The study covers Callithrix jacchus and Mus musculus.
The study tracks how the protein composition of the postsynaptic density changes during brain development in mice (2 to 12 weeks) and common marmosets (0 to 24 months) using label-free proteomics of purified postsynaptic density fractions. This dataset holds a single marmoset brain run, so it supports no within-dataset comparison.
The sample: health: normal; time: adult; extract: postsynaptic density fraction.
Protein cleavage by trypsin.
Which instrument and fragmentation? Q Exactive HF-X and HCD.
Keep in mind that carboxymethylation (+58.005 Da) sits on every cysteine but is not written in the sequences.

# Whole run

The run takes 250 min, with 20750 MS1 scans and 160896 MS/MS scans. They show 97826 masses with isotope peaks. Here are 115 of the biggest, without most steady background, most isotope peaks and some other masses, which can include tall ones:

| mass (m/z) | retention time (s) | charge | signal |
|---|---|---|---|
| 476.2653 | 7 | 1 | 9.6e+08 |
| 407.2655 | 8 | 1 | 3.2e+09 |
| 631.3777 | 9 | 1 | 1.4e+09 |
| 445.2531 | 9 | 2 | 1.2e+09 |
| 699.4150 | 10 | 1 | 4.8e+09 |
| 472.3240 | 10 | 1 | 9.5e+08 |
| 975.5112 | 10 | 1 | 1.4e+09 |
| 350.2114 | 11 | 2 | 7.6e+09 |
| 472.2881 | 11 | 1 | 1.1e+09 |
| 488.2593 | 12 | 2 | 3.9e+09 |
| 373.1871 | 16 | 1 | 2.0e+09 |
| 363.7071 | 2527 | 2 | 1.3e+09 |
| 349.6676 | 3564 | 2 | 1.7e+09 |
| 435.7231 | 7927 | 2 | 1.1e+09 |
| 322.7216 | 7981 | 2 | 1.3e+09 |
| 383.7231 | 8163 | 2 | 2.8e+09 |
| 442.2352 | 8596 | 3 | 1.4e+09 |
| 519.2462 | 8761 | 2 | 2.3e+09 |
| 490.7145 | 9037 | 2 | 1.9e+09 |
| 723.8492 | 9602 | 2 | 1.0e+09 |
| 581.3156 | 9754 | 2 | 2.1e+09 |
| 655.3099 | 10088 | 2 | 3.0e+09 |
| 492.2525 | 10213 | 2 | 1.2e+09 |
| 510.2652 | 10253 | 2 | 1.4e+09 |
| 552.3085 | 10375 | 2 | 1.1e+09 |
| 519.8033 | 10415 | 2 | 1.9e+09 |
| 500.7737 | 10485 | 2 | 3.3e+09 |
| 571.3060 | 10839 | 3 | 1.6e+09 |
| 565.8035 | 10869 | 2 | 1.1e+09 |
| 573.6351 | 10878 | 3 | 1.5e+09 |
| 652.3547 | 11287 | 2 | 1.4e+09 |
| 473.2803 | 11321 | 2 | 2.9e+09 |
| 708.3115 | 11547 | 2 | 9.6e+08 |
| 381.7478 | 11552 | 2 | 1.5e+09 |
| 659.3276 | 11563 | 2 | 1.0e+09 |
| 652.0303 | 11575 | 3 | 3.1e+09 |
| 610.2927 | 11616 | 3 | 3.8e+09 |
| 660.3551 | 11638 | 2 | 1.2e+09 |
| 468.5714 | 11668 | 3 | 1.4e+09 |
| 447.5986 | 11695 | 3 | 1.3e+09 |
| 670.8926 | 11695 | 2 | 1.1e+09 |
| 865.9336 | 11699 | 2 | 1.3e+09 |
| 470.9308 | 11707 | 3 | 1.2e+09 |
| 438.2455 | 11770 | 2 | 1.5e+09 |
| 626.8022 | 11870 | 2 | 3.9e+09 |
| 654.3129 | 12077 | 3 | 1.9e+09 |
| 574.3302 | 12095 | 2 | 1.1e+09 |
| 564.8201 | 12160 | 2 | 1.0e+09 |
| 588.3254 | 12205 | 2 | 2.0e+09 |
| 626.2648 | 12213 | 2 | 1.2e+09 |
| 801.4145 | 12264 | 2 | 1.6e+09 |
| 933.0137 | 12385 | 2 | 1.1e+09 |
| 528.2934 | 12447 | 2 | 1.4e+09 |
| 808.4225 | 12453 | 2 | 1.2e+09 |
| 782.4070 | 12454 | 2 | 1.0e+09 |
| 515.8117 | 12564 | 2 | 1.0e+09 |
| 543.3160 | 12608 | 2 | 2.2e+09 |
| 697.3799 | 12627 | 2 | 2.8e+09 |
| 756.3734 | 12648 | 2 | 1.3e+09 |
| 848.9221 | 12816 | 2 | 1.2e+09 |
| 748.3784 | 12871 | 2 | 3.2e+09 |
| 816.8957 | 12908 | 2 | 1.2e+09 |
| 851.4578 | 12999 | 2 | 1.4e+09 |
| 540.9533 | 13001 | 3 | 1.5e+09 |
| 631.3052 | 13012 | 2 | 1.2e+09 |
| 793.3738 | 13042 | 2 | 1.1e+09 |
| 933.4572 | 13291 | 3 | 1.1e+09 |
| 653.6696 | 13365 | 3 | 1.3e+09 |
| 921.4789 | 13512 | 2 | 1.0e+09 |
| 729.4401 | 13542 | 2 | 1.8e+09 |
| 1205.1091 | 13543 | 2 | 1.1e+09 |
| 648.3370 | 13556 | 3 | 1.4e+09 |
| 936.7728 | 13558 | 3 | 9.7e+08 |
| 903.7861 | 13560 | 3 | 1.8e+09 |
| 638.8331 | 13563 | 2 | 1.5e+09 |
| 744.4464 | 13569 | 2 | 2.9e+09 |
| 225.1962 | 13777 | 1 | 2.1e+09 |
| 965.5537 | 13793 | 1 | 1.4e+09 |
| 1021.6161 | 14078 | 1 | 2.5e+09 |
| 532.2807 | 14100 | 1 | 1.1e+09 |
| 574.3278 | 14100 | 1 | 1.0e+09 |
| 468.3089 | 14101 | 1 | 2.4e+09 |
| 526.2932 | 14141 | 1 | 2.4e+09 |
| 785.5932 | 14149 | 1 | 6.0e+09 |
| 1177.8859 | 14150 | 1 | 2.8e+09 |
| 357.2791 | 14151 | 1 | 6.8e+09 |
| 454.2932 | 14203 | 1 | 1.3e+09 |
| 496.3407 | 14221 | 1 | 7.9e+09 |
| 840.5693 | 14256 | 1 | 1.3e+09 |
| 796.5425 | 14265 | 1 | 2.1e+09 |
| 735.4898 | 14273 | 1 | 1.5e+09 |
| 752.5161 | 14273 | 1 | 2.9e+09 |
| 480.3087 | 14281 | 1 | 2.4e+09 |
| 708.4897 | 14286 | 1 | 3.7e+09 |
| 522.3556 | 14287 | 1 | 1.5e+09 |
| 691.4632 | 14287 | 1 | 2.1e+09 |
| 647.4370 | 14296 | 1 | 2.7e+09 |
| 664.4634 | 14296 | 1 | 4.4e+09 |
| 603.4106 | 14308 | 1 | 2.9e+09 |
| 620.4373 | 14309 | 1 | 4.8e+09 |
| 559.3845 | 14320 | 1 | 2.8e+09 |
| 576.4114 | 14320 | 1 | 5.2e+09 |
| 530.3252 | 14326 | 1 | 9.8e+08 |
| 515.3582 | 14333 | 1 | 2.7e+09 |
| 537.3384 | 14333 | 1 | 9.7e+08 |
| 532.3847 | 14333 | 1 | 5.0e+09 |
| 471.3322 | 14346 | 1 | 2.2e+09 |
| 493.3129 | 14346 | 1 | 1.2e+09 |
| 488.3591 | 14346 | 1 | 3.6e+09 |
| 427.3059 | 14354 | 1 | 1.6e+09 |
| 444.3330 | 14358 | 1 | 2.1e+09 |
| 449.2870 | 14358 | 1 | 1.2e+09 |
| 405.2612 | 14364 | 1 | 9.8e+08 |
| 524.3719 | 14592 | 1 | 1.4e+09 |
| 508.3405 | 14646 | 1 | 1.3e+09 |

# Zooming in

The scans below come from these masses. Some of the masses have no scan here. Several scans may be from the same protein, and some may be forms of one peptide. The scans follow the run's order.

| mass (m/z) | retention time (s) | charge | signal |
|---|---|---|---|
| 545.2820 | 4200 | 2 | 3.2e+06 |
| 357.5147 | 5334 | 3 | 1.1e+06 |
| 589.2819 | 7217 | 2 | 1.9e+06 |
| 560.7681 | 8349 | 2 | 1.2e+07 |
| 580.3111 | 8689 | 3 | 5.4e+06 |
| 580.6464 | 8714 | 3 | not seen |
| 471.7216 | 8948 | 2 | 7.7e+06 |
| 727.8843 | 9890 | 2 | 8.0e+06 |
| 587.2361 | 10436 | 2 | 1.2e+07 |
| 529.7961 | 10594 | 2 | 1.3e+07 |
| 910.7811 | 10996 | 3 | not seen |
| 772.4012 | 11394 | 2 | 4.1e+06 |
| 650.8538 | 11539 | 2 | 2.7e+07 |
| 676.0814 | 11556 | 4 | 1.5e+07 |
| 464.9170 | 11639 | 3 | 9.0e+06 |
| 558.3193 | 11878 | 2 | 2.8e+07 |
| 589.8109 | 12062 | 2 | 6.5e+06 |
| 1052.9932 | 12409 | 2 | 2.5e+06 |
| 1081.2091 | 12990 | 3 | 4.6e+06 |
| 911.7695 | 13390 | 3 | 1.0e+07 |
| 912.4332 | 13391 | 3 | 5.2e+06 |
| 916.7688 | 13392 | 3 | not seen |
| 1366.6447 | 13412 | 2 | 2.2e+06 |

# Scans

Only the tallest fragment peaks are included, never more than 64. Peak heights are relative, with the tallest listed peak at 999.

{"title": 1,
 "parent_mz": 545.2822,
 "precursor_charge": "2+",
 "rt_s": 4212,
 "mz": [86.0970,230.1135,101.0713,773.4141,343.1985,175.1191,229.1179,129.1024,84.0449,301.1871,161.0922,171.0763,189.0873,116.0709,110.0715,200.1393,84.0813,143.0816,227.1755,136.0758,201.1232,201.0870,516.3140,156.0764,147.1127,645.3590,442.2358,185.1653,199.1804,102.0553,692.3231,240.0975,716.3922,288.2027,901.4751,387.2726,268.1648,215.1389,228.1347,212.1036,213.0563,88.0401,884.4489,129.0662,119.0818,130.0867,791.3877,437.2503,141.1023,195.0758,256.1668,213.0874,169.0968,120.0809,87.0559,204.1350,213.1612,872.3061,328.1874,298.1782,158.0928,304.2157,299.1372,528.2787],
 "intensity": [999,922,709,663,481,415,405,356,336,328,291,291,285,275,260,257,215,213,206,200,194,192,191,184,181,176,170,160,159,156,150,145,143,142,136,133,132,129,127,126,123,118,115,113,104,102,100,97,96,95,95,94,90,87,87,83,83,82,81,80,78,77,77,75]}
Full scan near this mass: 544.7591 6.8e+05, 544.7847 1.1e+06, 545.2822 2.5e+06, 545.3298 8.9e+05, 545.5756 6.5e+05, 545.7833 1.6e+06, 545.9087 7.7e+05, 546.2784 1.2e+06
Top hit: STQGAEEVLR
Posterior probability: 99%
Protein: Plectin (PLEC, F7H3U5)
Assignments:
- 84.0449: immonium E-18
- 86.0970: immonium L/I
- 101.0713: immonium Q
- 102.0553: immonium E
- 158.0928: y1-17
- 161.0922: a2
- 171.0763: b2-18
- 175.1191: y1
- 189.0873: b2
- 288.2027: y2
- 299.1372: b3-18
- 387.2726: y3
- 442.2358: y8-18^2
- 516.3140: y4
- 645.3590: y5
- 716.3922: y6
- 773.4141: y7
- 884.4489: y8-17
- 901.4751: y8

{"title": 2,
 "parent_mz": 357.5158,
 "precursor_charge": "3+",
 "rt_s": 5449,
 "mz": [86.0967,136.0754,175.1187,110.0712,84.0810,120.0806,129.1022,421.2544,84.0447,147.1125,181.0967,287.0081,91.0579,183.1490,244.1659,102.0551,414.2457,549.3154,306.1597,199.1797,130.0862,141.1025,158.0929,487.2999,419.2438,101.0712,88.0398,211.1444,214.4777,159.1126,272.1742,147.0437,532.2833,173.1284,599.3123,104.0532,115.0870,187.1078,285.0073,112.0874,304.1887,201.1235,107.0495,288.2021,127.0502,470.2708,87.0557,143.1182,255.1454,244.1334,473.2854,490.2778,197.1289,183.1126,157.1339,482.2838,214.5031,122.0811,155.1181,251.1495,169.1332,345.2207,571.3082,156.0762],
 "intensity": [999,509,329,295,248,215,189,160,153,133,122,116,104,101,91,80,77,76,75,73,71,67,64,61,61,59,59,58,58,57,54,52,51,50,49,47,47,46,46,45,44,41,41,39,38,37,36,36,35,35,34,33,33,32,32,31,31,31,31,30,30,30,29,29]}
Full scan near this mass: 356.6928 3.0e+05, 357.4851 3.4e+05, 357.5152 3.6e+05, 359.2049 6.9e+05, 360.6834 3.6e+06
Top hit: KDSYSALMR
Posterior probability: 65%
Runners-up: other [35%]
Protein: Plectin (PLEC, F7H3U5), if the peptide is right
Assignments:
- 84.0810: immonium K-17
- 86.0967: immonium L/I
- 88.0398: immonium D
- 104.0532: immonium M
- 112.0874: immonium R-17
- 136.0754: immonium Y
- 158.0929: y1-17
- 175.1187: y1
- 244.1334: b2
- 306.1597: y2
- 419.2438: y3
- 490.2778: y4

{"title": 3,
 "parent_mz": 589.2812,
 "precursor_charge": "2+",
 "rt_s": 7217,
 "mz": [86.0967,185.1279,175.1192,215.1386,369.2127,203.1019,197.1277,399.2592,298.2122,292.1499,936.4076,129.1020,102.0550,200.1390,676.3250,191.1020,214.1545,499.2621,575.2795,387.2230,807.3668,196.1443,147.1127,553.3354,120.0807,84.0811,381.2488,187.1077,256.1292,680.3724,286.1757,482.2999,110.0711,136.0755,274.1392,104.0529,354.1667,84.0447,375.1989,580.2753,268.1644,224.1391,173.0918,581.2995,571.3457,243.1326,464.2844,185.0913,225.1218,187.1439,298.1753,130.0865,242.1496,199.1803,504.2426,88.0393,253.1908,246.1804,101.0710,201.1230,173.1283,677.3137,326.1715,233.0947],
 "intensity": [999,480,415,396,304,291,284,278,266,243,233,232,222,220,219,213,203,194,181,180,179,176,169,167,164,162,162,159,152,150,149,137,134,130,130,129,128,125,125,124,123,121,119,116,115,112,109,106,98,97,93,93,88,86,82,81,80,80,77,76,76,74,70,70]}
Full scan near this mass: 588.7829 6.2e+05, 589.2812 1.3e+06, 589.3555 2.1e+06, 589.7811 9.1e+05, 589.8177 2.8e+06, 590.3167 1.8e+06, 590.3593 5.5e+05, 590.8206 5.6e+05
Top hit: QLEMTAEAER
Posterior probability: 99%
Protein: Plectin (PLEC, F7H3U5)
Assignments:
- 84.0447: immonium E-18
- 86.0967: immonium L/I
- 101.0710: a1
- 102.0550: immonium E
- 104.0529: immonium M
- 175.1192: y1
- 214.1545: a2
- 224.1391: b2-18
- 225.1218: b2-17
- 242.1496: b2
- 354.1667: b3-17
- 375.1989: y3
- 504.2426: y4
- 575.2795: y5
- 580.2753: p-18^2
- 676.3250: y6
- 807.3668: y7
- 936.4076: y8

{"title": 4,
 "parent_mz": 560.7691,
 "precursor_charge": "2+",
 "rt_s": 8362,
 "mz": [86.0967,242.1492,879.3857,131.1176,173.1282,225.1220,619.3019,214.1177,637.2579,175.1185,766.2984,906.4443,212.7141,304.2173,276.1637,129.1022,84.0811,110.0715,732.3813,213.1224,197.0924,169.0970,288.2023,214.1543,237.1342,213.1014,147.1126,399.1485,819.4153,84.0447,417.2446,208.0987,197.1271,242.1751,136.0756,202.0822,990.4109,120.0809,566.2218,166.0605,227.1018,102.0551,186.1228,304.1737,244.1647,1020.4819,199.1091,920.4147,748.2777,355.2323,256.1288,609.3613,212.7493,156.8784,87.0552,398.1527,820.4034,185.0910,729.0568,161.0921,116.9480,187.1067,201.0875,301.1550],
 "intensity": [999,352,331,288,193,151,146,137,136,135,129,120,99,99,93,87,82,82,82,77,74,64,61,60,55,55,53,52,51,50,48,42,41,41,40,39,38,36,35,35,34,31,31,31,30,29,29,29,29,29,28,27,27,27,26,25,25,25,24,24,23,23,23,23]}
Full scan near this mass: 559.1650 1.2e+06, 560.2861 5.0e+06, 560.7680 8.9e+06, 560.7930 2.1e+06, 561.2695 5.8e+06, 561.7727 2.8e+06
Top hit: LQLEACETR
Posterior probability: 99%
Protein: Plectin (PLEC, F7H3U5)
Assignments:
- 84.0447: immonium E-18
- 86.0967: immonium L/I
- 102.0551: immonium E
- 175.1185: y1
- 201.0875: int(EA)
- 214.1543: a2
- 225.1220: b2-17
- 242.1492: b2
- 276.1637: y2
- 355.2323: b3
- 566.2218: y4
- 637.2579: y5
- 766.2984: y6
- 879.3857: y7
- 990.4109: y8-17
Probably mixed in: VNSSLSDELR [z=2] - b2 214.1177, y2 288.2023, y3 417.2446, y5 619.3019, y6 732.3813, y7 819.4153, y8 906.4443

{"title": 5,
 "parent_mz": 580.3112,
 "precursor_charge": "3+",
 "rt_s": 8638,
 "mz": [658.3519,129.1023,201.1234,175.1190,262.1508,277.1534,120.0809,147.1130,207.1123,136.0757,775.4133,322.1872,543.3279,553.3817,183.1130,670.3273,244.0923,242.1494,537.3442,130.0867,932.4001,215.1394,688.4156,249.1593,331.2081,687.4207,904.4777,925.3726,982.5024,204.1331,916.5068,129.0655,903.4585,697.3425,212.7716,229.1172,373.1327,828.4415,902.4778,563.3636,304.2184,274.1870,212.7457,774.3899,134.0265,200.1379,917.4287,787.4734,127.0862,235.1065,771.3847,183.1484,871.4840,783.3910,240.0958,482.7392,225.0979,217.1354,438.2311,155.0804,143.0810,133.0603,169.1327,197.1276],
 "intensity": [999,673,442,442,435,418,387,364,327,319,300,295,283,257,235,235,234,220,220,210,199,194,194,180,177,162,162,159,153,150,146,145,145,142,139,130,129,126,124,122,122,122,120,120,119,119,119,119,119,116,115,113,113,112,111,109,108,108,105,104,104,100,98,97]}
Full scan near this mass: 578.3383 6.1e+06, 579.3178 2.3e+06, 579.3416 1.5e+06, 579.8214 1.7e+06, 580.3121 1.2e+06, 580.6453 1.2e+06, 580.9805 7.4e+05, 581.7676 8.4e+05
Top hit: QRQEQIQAVPLADSR
Posterior probability: 90%
Protein: Plectin (PLEC, F7H3U5)
Assignments:
- 175.1190: y1
- 262.1508: y2
- 658.3519: y6
- 670.3273: b5
- 774.3899: b14-17^2
- 982.5024: b8

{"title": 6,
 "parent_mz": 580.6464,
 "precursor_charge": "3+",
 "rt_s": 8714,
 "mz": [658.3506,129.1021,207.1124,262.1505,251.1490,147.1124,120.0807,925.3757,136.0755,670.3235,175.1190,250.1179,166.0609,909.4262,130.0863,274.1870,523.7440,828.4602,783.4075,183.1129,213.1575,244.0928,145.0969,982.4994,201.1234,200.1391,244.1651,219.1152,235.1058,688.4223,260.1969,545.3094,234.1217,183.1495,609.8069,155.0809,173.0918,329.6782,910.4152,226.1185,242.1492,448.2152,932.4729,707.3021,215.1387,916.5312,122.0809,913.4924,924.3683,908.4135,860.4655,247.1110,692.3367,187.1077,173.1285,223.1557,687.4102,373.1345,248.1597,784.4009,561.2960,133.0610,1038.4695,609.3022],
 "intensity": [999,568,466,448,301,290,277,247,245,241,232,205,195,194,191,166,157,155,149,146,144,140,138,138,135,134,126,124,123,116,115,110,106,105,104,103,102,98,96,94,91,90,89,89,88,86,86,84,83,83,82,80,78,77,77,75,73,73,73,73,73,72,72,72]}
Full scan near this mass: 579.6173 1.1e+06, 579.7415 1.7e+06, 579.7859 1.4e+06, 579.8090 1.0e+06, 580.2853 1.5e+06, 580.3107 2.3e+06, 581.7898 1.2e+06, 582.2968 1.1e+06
Top hit: QRQEQIQAVPLADSR isolated at M+1
Posterior probability: 99%
Protein: Plectin (PLEC, F7H3U5)
Assignments:
- 175.1190: y1
- 207.1124: b3^2
- 262.1505: y2
- 329.6782: y6^2
- 448.2152: y4
- 561.2960: y5
- 658.3506: y6
- 670.3235: b5
- 783.4075: b6
- 828.4602: y8
- 982.4994: b8

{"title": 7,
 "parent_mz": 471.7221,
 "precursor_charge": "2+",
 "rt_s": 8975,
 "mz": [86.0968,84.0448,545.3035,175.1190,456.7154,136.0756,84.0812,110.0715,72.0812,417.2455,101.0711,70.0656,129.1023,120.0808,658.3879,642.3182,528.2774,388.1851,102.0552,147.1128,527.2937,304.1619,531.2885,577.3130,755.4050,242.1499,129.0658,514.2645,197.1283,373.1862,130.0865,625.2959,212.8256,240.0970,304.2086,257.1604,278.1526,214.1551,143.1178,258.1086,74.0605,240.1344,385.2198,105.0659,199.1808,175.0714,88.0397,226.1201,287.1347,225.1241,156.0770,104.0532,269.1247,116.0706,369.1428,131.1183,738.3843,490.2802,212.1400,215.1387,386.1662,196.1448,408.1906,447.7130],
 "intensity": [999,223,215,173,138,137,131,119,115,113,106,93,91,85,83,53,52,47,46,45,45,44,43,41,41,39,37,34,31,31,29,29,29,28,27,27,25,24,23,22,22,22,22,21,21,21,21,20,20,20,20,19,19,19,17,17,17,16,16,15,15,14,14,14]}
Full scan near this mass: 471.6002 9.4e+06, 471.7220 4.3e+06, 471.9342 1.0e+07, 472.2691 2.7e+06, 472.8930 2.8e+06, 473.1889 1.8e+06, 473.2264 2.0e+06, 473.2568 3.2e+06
Top hit: DSYSALMR
Posterior probability: 90%
Protein: Plectin (PLEC, F7H3U5)
Assignments:
- 86.0968: immonium L/I
- 88.0397: a1
- 104.0532: immonium M
- 136.0756: immonium Y
- 175.0714: a2
- 175.1190: y1
- 490.2802: y4
- 577.3130: y5

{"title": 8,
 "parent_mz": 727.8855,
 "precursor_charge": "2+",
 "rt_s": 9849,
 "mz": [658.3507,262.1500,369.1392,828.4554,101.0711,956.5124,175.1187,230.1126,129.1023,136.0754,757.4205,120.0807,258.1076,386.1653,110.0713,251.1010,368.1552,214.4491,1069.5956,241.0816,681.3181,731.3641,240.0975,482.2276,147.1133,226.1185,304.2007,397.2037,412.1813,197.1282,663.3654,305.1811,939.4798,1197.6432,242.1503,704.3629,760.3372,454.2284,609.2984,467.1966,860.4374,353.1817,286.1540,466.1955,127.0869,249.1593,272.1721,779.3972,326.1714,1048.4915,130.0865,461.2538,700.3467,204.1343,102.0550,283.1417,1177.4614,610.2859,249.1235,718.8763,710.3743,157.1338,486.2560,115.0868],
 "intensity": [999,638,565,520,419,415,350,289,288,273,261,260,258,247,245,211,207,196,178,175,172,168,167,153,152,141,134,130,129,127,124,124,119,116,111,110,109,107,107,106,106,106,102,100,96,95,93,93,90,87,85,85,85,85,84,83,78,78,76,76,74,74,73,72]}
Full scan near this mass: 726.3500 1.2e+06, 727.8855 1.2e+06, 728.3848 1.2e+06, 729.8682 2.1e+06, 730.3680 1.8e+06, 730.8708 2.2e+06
Relative to scan 5, this peptide measures about 284.16 Da lighter. The peaks in common include that scan's y1, y2 and y6. Moved by the same mass: scan 5's b5 to 386.1653 (b3 here).
Top hit: QEQIQAVPLADSR
Posterior probability: 99%
Protein: Plectin (PLEC, F7H3U5)
Assignments:
- 101.0711: a1
- 102.0550: immonium E
- 175.1187: y1
- 197.1282: int(VP)
- 230.1126: a2
- 240.0975: b2-18
- 241.0816: b2-17
- 242.1503: int(QI)
- 258.1076: b2
- 262.1500: y2
- 368.1552: b3-18
- 369.1392: b3-17
- 386.1653: b3
- 397.2037: int(PLAD)
- 482.2276: b4-17
- 609.2984: b5-18
- 610.2859: b5-17
- 658.3507: y6
- 681.3181: b6-17
- 718.8763: p-18^2
- 757.4205: y7
- 779.3972: b7-18
- 828.4554: y8
- 939.4798: y9-17
- 956.5124: y9
- 1069.5956: y10

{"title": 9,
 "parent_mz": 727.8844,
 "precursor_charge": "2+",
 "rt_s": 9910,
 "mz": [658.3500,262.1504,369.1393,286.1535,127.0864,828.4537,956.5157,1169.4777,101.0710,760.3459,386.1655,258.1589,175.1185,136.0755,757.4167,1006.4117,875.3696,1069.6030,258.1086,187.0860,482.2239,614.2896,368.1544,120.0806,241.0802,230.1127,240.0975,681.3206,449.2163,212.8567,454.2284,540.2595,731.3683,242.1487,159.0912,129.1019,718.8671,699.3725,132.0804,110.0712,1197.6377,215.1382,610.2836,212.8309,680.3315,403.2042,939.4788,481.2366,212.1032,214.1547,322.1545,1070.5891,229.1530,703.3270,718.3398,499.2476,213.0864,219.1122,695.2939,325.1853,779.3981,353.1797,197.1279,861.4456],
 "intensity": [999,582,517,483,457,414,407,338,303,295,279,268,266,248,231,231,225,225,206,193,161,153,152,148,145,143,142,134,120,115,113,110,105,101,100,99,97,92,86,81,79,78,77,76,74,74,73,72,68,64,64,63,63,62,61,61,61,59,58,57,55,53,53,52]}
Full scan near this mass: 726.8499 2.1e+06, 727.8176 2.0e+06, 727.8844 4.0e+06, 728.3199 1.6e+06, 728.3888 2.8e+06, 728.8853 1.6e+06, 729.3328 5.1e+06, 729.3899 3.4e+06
The same precursor as scan 8. The peaks in common include that scan's b3, y1, y2, y6, y7, y8, y9 and y10.
Top hit: QEQIQAVPLADSR
Posterior probability: 99%
Protein: Plectin (PLEC, F7H3U5)
Assignments:
- 101.0710: a1
- 175.1185: y1
- 197.1279: int(VP)
- 214.1547: int(QI-28)
- 230.1127: a2
- 240.0975: b2-18
- 241.0802: b2-17
- 242.1487: int(QI)
- 258.1086: b2
- 262.1504: y2
- 368.1544: b3-18
- 369.1393: b3-17
- 386.1655: b3
- 481.2366: b4-18
- 482.2239: b4-17
- 499.2476: b4
- 610.2836: b5-17
- 658.3500: y6
- 680.3315: b6-18
- 681.3206: b6-17
- 718.8671: p-18^2
- 757.4167: y7
- 779.3981: b7-18
- 828.4537: y8
- 939.4788: y9-17
- 956.5157: y9
- 1069.6030: y10
Probably mixed in: VWYMDGYHNNR [z=2] - b2 286.1535, y3 403.2042, b3 449.2163, y4 540.2595, y5 703.3270, y6 760.3459, y7 875.3696, y8 1006.4117, y9 1169.4777

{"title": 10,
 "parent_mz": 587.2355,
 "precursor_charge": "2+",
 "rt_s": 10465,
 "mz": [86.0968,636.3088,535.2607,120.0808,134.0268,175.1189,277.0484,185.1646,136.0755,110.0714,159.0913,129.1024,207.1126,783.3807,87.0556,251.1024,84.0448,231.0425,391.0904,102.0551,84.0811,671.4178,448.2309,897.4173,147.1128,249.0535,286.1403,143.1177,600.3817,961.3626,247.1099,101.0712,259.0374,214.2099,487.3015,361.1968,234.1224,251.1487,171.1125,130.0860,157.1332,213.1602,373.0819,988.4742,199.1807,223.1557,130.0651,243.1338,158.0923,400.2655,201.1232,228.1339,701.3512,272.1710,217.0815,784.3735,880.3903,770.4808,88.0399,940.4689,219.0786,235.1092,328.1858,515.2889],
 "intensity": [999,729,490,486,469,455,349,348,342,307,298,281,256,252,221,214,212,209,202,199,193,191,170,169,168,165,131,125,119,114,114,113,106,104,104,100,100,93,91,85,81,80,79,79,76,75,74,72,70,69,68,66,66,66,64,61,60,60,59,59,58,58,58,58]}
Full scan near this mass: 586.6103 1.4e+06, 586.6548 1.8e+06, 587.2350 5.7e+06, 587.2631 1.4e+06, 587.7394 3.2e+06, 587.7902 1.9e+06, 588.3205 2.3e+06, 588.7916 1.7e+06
Top hit: CDNFTSSWR
Posterior probability: 99%
Protein: Plectin (PLEC, F7H3U5)
Assignments:
- 87.0556: immonium N
- 88.0399: immonium D
- 120.0808: immonium F
- 134.0268: a1
- 158.0923: y1-17
- 159.0913: immonium W
- 175.1189: y1
- 249.0535: a2
- 259.0374: b2-18
- 277.0484: b2
- 361.1968: y2
- 373.0819: b3-18
- 391.0904: b3
- 448.2309: y3
- 535.2607: y4
- 636.3088: y5
- 783.3807: y6
- 880.3903: y7-17
- 897.4173: y7

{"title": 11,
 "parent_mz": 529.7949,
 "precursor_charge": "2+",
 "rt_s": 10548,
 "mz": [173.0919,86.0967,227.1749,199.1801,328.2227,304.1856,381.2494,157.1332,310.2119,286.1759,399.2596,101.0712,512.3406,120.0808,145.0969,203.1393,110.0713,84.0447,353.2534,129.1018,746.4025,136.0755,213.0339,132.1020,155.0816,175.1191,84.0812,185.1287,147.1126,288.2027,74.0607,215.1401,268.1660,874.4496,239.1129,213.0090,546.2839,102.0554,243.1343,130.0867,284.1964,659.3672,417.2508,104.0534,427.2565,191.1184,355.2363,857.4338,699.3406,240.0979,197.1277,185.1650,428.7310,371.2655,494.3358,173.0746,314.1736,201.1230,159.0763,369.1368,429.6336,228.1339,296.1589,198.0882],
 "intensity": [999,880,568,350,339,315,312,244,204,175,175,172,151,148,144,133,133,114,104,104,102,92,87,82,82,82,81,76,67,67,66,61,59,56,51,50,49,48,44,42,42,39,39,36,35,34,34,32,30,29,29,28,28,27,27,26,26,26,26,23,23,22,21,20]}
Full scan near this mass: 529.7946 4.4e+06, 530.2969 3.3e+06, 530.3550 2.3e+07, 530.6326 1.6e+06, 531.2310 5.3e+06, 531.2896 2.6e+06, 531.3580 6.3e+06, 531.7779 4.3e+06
Top hit: ALQSLEELR
Posterior probability: 99%
Protein: Plectin (PLEC, F7H3U5)
Assignments:
- 84.0447: immonium E-18
- 86.0967: immonium L/I
- 101.0712: immonium Q
- 102.0554: immonium E
- 157.1332: a2
- 175.1191: y1
- 185.1287: b2
- 288.2027: y2
- 296.1589: b3-17
- 417.2508: y3
- 428.7310: y7-18^2
- 546.2839: y4
- 659.3672: y5
- 746.4025: y6
- 857.4338: y7-17
- 874.4496: y7

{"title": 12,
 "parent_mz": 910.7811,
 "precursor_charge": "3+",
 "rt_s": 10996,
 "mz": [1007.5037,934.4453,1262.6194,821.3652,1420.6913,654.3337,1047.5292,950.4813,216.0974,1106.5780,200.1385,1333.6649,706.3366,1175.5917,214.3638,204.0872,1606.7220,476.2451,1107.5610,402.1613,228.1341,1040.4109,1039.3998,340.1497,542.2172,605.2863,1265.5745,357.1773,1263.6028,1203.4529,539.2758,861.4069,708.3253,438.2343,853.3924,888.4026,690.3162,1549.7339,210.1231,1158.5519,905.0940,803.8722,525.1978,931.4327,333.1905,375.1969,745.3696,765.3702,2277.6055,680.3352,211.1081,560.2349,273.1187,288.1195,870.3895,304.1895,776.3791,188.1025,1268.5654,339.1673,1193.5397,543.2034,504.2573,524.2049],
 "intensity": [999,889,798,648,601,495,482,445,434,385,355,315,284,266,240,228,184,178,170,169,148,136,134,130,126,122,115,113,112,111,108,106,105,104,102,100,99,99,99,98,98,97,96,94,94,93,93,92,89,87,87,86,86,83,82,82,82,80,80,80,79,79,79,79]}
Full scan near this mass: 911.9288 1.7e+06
Top hit: QVEVTVHKGDECQLVGPAQPSHWK
Posterior probability: 90%
Protein: Plectin (PLEC, F7H3U5)
Assignments:
- 200.1385: a2
- 210.1231: b2-18
- 211.1081: b2-17
- 228.1341: b2
- 333.1905: y2
- 339.1673: b3-18
- 340.1497: b3-17
- 357.1773: b3
- 438.2343: b4-18
- 504.2573: y9^2
- 539.2758: b5-18
- 654.3337: y5
- 765.3702: y6-17
- 803.8722: b14-18^2
- 905.0940: p-17^3
- 950.4813: y8
- 1007.5037: y9
- 1106.5780: y10

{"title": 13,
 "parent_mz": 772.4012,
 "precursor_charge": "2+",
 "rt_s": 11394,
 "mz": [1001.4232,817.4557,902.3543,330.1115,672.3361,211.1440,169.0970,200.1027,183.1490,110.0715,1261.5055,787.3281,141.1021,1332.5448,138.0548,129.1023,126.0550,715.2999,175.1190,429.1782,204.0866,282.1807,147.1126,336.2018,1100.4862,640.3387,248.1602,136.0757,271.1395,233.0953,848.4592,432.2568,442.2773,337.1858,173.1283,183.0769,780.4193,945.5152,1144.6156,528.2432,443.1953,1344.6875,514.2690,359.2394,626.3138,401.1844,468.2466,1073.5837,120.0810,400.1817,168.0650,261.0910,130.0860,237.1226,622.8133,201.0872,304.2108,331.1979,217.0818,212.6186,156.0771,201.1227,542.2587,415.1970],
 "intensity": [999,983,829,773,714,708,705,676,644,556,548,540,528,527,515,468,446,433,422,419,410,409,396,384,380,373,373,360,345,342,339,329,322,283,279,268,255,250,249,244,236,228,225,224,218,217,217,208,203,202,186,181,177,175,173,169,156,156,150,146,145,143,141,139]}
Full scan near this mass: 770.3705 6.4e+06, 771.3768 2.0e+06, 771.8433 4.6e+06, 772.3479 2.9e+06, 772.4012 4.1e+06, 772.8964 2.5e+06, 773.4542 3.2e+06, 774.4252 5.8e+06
Top hit: AQAEAQQPVFDALR
Posterior probability: 90%
Protein: Plectin (PLEC, F7H3U5)
Assignments:
- 120.0810: immonium F
- 175.1190: y1
- 183.0769: b2-17
- 200.1027: b2
- 271.1395: b3
- 359.2394: y3
- 400.1817: b4
- 817.4557: y7
- 945.5152: y8
- 1144.6156: y10
- 1344.6875: y12
Probably mixed in: LPACVVDCGTGYTK [z=2] - y1 147.1126, b2 211.1440, y2 248.1602, b3 282.1807, b4 443.1953, y4 468.2466, y6 626.3138, y7 787.3281, y8 902.3543, y9 1001.4232, y10 1100.4862, y11 1261.5055, y12 1332.5448

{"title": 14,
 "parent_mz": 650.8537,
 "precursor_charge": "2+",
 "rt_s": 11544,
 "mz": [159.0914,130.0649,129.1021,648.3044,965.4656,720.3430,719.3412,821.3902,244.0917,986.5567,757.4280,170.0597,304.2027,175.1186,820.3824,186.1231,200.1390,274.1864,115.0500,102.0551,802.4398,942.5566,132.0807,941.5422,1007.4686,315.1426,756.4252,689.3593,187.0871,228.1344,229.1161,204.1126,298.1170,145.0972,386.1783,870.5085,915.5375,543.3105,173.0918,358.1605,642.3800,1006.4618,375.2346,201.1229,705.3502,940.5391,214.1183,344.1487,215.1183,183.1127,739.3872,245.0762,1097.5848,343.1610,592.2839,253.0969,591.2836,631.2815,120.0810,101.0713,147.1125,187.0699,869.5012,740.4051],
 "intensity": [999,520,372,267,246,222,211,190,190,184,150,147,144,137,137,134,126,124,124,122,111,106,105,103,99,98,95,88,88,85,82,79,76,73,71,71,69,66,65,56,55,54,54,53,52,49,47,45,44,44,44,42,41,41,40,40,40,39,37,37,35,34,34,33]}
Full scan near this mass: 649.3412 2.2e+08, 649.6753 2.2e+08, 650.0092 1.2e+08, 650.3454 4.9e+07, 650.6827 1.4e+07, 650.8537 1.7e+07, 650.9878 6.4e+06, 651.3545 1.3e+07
Top hit: WQAILAQTDVR
Posterior probability: 99%
Protein: Plectin (PLEC, F7H3U5)
Assignments:
- 101.0713: immonium Q
- 159.0914: immonium W
- 175.1186: y1
- 274.1864: y2
- 298.1170: b2-17
- 315.1426: b2
- 386.1783: b3
- 689.3593: y6
- 802.4398: y7
- 915.5375: y8
- 986.5567: y9
- 1097.5848: y10-17

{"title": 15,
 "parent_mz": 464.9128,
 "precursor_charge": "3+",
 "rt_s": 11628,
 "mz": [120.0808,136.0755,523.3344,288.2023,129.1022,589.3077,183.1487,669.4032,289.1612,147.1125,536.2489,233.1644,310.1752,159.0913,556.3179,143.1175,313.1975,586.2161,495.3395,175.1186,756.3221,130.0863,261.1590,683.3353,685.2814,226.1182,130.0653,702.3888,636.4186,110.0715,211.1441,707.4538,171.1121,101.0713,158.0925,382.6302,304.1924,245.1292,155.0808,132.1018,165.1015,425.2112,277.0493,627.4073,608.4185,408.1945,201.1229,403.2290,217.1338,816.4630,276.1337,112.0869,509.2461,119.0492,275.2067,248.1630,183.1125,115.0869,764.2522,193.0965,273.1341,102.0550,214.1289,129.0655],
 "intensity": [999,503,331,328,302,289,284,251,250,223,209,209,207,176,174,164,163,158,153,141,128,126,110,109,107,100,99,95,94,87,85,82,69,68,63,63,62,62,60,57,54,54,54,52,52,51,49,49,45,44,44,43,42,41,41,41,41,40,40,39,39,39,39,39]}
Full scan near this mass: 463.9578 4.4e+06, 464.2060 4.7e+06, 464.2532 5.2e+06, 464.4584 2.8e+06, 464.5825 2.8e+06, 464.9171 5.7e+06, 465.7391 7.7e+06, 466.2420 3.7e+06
Top hit: GRVPLLAVCDYK isolated at M+1
Posterior probability: 90%
Protein: Plectin (PLEC, F7H3U5)
Assignments:
- 112.0869: immonium R-17
- 129.1022: y1-18
- 130.0863: y1-17
- 136.0755: immonium Y
- 147.1125: y1
- 214.1289: b2
- 310.1752: y2
- 313.1975: b3
- 495.3395: a5
- 523.3344: b5
- 586.2161: y4
- 608.4185: a6
- 636.4186: b6
- 685.2814: y5
- 707.4538: b7
- 756.3221: y6

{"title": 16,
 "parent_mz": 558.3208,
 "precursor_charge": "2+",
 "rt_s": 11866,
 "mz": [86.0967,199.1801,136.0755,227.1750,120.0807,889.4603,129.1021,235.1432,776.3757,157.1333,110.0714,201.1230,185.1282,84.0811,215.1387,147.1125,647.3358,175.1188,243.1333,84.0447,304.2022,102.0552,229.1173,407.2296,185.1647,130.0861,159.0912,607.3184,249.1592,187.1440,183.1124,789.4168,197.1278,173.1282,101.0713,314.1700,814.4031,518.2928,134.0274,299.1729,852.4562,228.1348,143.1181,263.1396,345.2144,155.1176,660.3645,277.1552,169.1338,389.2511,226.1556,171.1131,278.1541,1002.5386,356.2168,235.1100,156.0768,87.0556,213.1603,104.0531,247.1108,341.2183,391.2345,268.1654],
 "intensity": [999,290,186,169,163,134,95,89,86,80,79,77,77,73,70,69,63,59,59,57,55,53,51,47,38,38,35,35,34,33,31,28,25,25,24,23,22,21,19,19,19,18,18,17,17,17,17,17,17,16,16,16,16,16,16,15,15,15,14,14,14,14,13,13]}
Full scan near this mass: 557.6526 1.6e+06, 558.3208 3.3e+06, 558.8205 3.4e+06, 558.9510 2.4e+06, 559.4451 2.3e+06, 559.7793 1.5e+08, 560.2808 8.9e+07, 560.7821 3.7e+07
Top hit: LLLEEELTR
Posterior probability: 99%
Protein: Plectin (PLEC, F7H3U5)
Assignments:
- 84.0447: immonium E-18
- 86.0967: immonium L/I
- 102.0552: immonium E
- 175.1188: y1
- 187.1440: int(LT-28)
- 197.1278: int(LT-18)
- 199.1801: a2
- 215.1387: int(LT)
- 227.1750: b2
- 243.1333: int(LE)
- 356.2168: int(LLE)
- 389.2511: y3
- 518.2928: y4
- 647.3358: y5
- 776.3757: y6
- 889.4603: y7
- 1002.5386: y8

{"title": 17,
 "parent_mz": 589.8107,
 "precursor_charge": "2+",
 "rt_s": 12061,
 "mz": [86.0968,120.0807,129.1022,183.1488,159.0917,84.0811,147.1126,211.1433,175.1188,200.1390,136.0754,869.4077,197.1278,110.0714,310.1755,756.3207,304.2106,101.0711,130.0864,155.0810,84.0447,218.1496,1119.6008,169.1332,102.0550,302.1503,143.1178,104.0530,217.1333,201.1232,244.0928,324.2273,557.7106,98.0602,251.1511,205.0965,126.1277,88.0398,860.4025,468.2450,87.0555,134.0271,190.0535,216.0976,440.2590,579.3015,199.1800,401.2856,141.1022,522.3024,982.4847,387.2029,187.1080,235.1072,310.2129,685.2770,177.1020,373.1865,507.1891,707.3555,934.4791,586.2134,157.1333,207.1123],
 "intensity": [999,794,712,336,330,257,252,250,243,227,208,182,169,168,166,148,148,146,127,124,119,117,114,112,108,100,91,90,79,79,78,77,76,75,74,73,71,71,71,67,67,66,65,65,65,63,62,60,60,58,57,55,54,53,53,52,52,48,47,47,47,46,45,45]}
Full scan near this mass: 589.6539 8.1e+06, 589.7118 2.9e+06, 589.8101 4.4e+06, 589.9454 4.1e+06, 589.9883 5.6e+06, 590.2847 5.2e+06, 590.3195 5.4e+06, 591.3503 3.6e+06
Top hit: VPLLAVCDYK
Posterior probability: 50%
Runners-up: VPLIAVCDYK [50%]
Mass alone cannot separate the I and L versions.
Protein: Plectin (PLEC, F7H3U5)
Assignments (top candidate):
- 84.0811: immonium K-17
- 86.0968: immonium L/I
- 88.0398: immonium D
- 129.1022: y1-18
- 130.0864: y1-17
- 136.0754: immonium Y
- 147.1126: y1
- 169.1332: a2
- 197.1278: b2
- 310.1755: y2
- 310.2129: b3
- 324.2273: int(PLL)
- 586.2134: y4
- 685.2770: y5
- 756.3207: y6
- 869.4077: y7
- 982.4847: y8

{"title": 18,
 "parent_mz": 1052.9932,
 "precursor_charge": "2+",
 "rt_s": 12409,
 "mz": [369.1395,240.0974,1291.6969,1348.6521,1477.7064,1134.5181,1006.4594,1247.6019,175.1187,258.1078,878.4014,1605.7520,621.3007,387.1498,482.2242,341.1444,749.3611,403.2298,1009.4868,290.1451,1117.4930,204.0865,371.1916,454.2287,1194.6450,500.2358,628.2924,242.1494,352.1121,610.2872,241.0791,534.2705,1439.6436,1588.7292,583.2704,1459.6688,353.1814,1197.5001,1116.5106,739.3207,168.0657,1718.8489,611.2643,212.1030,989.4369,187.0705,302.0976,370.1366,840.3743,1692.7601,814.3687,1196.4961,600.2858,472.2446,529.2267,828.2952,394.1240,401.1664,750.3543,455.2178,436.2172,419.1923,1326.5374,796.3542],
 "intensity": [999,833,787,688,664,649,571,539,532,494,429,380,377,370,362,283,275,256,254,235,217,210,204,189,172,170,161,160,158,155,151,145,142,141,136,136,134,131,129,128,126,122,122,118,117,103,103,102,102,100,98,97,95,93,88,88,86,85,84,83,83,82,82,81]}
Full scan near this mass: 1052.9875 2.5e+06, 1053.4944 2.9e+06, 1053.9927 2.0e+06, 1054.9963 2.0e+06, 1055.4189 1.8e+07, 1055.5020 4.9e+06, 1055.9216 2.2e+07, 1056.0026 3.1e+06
Top hit: EQELQETLQQEQSMLDR
Posterior probability: 99%
Protein: Plectin (PLEC, F7H3U5)
Assignments:
- 175.1187: y1
- 240.0974: b2-18
- 241.0791: b2-17
- 242.1494: int(LQ)
- 258.1078: b2
- 290.1451: y2
- 353.1814: int(QEL-18)
- 369.1395: b3-18
- 371.1916: int(QEL)
- 387.1498: b3
- 403.2298: y3
- 482.2242: b4-18
- 500.2358: b4
- 534.2705: y4
- 610.2872: b5-18
- 611.2643: b5-17
- 621.3007: y5
- 628.2924: b5
- 739.3207: b6-18
- 749.3611: y6
- 840.3743: b7-18
- 878.4014: y7
- 989.4369: y8-17
- 1006.4594: y8
- 1116.5106: y9-18
- 1117.4930: y9-17
- 1134.5181: y9
- 1247.6019: y10
- 1348.6521: y11
- 1588.7292: y13-17
- 1605.7520: y13
- 1718.8489: y14

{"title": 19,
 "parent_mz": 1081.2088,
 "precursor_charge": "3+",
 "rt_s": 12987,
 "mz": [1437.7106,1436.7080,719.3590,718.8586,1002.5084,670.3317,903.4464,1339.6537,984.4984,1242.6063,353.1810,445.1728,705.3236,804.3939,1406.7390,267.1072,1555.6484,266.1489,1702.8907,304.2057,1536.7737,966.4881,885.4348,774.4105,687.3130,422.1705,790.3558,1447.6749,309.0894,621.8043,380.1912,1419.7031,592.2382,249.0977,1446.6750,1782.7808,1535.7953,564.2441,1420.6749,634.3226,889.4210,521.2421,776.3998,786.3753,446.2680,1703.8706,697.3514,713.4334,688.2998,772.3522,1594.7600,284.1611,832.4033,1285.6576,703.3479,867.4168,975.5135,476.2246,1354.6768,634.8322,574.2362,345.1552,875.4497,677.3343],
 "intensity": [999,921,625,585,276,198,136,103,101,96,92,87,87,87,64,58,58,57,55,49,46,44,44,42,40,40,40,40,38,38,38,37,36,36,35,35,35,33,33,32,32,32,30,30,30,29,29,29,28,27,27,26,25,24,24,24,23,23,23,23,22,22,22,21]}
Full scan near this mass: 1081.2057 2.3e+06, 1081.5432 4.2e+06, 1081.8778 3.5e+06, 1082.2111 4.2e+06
Top hit: VLSSTGSEAAVPSVCFLVPPPNQEAQEAVTR
Posterior probability: 90%
Protein: Plectin (PLEC, F7H3U5)
Assignments:
- 266.1489: int(VPS-18)
- 284.1611: int(VPS)
- 309.0894: int(CF)
- 422.1705: int(CFL)
- 445.1728: int(PSVC)
- 446.2680: y4
- 521.2421: int(VCFL)
- 592.2382: int(PSVCF)
- 621.8043: y11^2
- 670.3317: y12^2
- 705.3236: int(PSVCFL)
- 718.8586: y13^2
- 719.3590: y13^2 13C
- 774.4105: y7
- 832.4033: b9
- 875.4497: a10
- 885.4348: b10-18
- 903.4464: b10
- 984.4984: b11-18
- 1002.5084: b11
- 1242.6063: y11
- 1285.6576: b14
- 1339.6537: y12
- 1436.7080: y13
- 1437.7106: y13 13C
- 1446.6750: b15
- 1447.6749: b15 13C
- 1535.7953: y14

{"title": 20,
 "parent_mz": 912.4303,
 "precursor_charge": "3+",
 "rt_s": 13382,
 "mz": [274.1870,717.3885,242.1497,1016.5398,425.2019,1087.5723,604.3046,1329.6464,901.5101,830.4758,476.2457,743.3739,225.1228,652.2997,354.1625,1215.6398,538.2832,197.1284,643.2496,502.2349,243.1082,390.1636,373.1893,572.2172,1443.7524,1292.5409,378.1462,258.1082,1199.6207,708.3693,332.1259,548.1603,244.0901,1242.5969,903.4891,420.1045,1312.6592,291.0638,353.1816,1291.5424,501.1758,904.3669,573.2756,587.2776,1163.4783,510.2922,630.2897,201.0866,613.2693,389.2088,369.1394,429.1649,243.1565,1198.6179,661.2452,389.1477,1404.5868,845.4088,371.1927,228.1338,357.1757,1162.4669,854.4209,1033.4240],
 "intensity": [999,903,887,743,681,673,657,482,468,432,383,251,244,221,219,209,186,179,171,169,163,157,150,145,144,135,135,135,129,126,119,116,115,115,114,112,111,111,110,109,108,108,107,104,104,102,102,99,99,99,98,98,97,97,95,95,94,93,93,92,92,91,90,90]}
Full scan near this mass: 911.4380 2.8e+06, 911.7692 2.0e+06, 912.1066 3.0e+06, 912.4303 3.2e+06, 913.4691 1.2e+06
Top hit: LQMEAGLCEEQLN(+0.98)QADALLQSDVR isolated at M+2
Posterior probability: 75%
Runners-up: LQMEAGLCEEQ(+0.98)LNQADALLQSDVR isolated at M+2 [10%]; other [15%]
Protein: Plectin (PLEC, F7H3U5)
Assignments (top candidate):
- 201.0866: int(EA)
- 225.1228: b2-17
- 242.1497: b2
- 244.0901: int(N(+0.98)Q)
- 258.1082: int(EQ)
- 274.1870: y2
- 291.0638: int(CE)
- 332.1259: int(MEA)
- 353.1816: int(EQL-18)
- 357.1757: int(QLN(+0.98))
- 371.1927: int(EQL)
- 373.1893: b3
- 389.1477: int(QME)
- 389.2088: y3
- 420.1045: int(CEE)
- 476.2457: y4
- 502.2349: b4
- 573.2756: b5
- 587.2776: y5-17
- 604.3046: y5
- 613.2693: b6-17
- 630.2897: b6
- 717.3885: y6
- 743.3739: b7
- 830.4758: y7
- 901.5101: y8
- 1016.5398: y9
- 1033.4240: b9
- 1087.5723: y10
- 1162.4669: b10
- 1163.4783: b10 13C
- 1198.6179: y11-17
- 1199.6207: y11-17 13C
- 1215.6398: y11
- 1312.6592: y12-18
- 1443.7524: y13

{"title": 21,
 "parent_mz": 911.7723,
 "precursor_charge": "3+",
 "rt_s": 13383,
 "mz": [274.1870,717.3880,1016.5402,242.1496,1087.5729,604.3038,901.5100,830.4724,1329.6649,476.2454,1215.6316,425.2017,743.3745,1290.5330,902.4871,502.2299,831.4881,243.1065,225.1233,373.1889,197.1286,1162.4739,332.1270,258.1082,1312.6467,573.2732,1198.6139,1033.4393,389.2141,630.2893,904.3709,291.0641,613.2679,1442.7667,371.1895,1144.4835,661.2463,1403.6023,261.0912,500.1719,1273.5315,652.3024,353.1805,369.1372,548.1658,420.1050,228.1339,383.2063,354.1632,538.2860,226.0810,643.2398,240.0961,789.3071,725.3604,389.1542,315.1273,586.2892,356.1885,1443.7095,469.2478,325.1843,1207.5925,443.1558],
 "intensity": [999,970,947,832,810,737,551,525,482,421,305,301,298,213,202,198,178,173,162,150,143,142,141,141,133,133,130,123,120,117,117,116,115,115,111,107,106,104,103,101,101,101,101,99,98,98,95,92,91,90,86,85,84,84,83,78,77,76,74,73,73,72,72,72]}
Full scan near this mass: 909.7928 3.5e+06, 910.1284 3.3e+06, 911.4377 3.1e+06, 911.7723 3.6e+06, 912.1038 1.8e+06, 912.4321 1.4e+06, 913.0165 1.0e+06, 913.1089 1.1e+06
Top hit: LQMEAGLCEEQLNQADALLQSDVR isolated at M+1
Posterior probability: 99%
Protein: Plectin (PLEC, F7H3U5)
Assignments:
- 225.1233: b2-17
- 228.1339: int(LN)
- 240.0961: int(EQ-18)
- 242.1496: b2
- 243.1065: int(NQ)
- 258.1082: int(EQ)
- 261.0912: int(ME)
- 274.1870: y2
- 291.0641: int(CE)
- 315.1273: int(QAD)
- 332.1270: int(MEA)
- 353.1805: int(EQL-18)
- 371.1895: int(EQL)
- 373.1889: b3
- 389.2141: y3
- 420.1050: int(CEE)
- 476.2454: y4
- 502.2299: b4
- 548.1658: int(CEEQ)
- 573.2732: b5
- 586.2892: y5-18
- 604.3038: y5
- 613.2679: b6-17
- 630.2893: b6
- 717.3880: y6
- 725.3604: b7-18
- 743.3745: b7
- 830.4724: y7
- 901.5100: y8
- 1016.5402: y9
- 1033.4393: b9
- 1087.5729: y10
- 1162.4739: b10
- 1198.6139: y11-17
- 1215.6316: y11
- 1290.5330: b11
- 1312.6467: y12-17
- 1329.6649: y12
- 1442.7667: y13

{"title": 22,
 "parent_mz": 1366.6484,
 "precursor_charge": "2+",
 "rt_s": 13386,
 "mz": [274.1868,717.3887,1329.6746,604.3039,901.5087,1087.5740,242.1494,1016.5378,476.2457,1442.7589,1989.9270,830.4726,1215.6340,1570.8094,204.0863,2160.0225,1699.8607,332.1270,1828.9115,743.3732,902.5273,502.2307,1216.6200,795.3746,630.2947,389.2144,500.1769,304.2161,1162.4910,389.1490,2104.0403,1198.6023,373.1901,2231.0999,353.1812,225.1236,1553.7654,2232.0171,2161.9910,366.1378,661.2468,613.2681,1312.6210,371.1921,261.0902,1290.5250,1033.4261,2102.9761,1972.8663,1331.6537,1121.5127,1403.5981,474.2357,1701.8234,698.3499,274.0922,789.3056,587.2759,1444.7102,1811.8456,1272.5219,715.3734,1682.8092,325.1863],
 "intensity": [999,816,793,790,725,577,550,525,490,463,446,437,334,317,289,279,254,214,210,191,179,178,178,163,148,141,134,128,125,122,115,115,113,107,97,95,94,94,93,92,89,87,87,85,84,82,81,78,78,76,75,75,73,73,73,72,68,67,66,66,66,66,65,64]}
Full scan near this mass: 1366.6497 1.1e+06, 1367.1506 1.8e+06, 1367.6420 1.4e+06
Top hit: LQMEAGLCEEQLNQADALLQSDVR
Posterior probability: 99%
Protein: Plectin (PLEC, F7H3U5)
Assignments:
- 225.1236: b2-17
- 242.1494: b2
- 261.0902: int(ME)
- 274.1868: y2
- 332.1270: int(MEA)
- 353.1812: int(EQL-18)
- 371.1921: int(EQL)
- 373.1901: b3
- 389.1490: int(QME)
- 389.2144: y3
- 474.2357: a4
- 476.2457: y4
- 502.2307: b4
- 587.2759: y5-17
- 604.3039: y5
- 613.2681: b6-17
- 630.2947: b6
- 717.3887: y6
- 743.3732: b7
- 830.4726: y7
- 901.5087: y8
- 1016.5378: y9
- 1033.4261: b9
- 1087.5740: y10
- 1198.6023: y11-17
- 1215.6340: y11
- 1272.5219: b11-18
- 1290.5250: b11
- 1329.6746: y12
- 1442.7589: y13
- 1570.8094: y14
- 1699.8607: y15
- 1828.9115: y16
- 1989.9270: y17
- 2160.0225: y19

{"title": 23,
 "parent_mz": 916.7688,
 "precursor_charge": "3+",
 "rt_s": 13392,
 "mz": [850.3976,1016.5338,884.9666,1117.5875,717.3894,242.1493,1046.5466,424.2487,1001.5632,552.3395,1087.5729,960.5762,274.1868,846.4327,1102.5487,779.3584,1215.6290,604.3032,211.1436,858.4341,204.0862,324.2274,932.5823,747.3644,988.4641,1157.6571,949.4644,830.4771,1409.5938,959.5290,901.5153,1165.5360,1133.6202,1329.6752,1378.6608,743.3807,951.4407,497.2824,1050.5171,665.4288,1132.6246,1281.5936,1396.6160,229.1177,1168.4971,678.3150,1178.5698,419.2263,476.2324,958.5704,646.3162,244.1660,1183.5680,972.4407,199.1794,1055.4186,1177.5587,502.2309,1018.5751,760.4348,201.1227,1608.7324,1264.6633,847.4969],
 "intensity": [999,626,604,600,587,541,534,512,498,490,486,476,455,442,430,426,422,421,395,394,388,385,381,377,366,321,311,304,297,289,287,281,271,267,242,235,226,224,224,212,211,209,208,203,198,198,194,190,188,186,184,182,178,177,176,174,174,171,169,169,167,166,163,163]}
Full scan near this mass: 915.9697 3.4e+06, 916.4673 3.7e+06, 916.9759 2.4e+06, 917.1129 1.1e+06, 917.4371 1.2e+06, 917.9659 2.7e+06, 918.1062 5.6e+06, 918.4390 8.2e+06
Relative to scan 22, the neutral mass is about 16.00 Da heavier. Shared peaks include scan 22's y5, y6, y7, y8, y9, y10, y11 and y12.
Top hit: LQM(+15.99)EAGLCEEQLNQADALLQSDVR
Posterior probability: 90%
Protein: Plectin (PLEC, F7H3U5)
Assignments:
- 242.1493: b2
- 274.1868: y2
- 604.3032: y5
- 717.3894: y6
- 830.4771: y7
- 901.5153: y8
- 1016.5338: y9
- 1087.5729: y10
- 1215.6290: y11
- 1329.6752: y12

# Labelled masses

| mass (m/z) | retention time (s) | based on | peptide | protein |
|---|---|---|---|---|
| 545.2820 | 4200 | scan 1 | STQGAEEVLR | PLEC |
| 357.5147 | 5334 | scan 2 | KDSYSALMR (uncertain) | PLEC, if the peptide is right |
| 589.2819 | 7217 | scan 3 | QLEMTAEAER | PLEC |
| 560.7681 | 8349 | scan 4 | LQLEACETR | PLEC |
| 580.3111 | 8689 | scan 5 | QRQEQIQAVPLADSR | PLEC |
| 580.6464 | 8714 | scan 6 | QRQEQIQAVPLADSR isolated at M+1 | PLEC |
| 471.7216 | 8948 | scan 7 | DSYSALMR | PLEC |
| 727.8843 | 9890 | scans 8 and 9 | QEQIQAVPLADSR | PLEC |
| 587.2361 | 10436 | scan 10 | CDNFTSSWR | PLEC |
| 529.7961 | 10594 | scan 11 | ALQSLEELR | PLEC |
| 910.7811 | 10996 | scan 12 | QVEVTVHKGDECQLVGPAQPSHWK | PLEC |
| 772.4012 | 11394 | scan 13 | AQAEAQQPVFDALR | PLEC |
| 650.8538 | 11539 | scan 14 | WQAILAQTDVR | PLEC |
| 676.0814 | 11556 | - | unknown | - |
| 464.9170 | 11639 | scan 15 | GRVPLLAVCDYK isolated at M+1 | PLEC |
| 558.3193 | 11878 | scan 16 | LLLEEELTR | PLEC |
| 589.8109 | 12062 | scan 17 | VPLLAVCDYK (I or L uncertain) | PLEC |
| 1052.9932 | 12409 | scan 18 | EQELQETLQQEQSMLDR | PLEC |
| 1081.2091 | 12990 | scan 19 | VLSSTGSEAAVPSVCFLVPPPNQEAQEAVTR | PLEC |
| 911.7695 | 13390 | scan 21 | LQMEAGLCEEQLNQADALLQSDVR isolated at M+1 | PLEC |
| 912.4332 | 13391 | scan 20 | LQMEAGLCEEQLN(+0.98)QADALLQSDVR isolated at M+2 (uncertain) | PLEC |
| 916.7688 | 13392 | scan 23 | LQM(+15.99)EAGLCEEQLNQADALLQSDVR | PLEC |
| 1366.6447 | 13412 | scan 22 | LQMEAGLCEEQLNQADALLQSDVR | PLEC |

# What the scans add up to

- Scans 1, 3, 4, 5, 6, 7, 8, 9, 10, 11, 12, 13, 14, 15, 16, 17, 18, 19, 20, 21, 22 and 23: 17 peptides of Plectin (PLEC, F7H3U5). These scans cover residues 319-327, 540-563, 792-799, 941-1007, 1130-1138, 1233-1242, 1273-1286, 1324-1334, 1364-1378, 1670-1678, 1866-1874, 2198-2214 and 2511-2520 of its 4683 residues. Scan 2 may belong here too.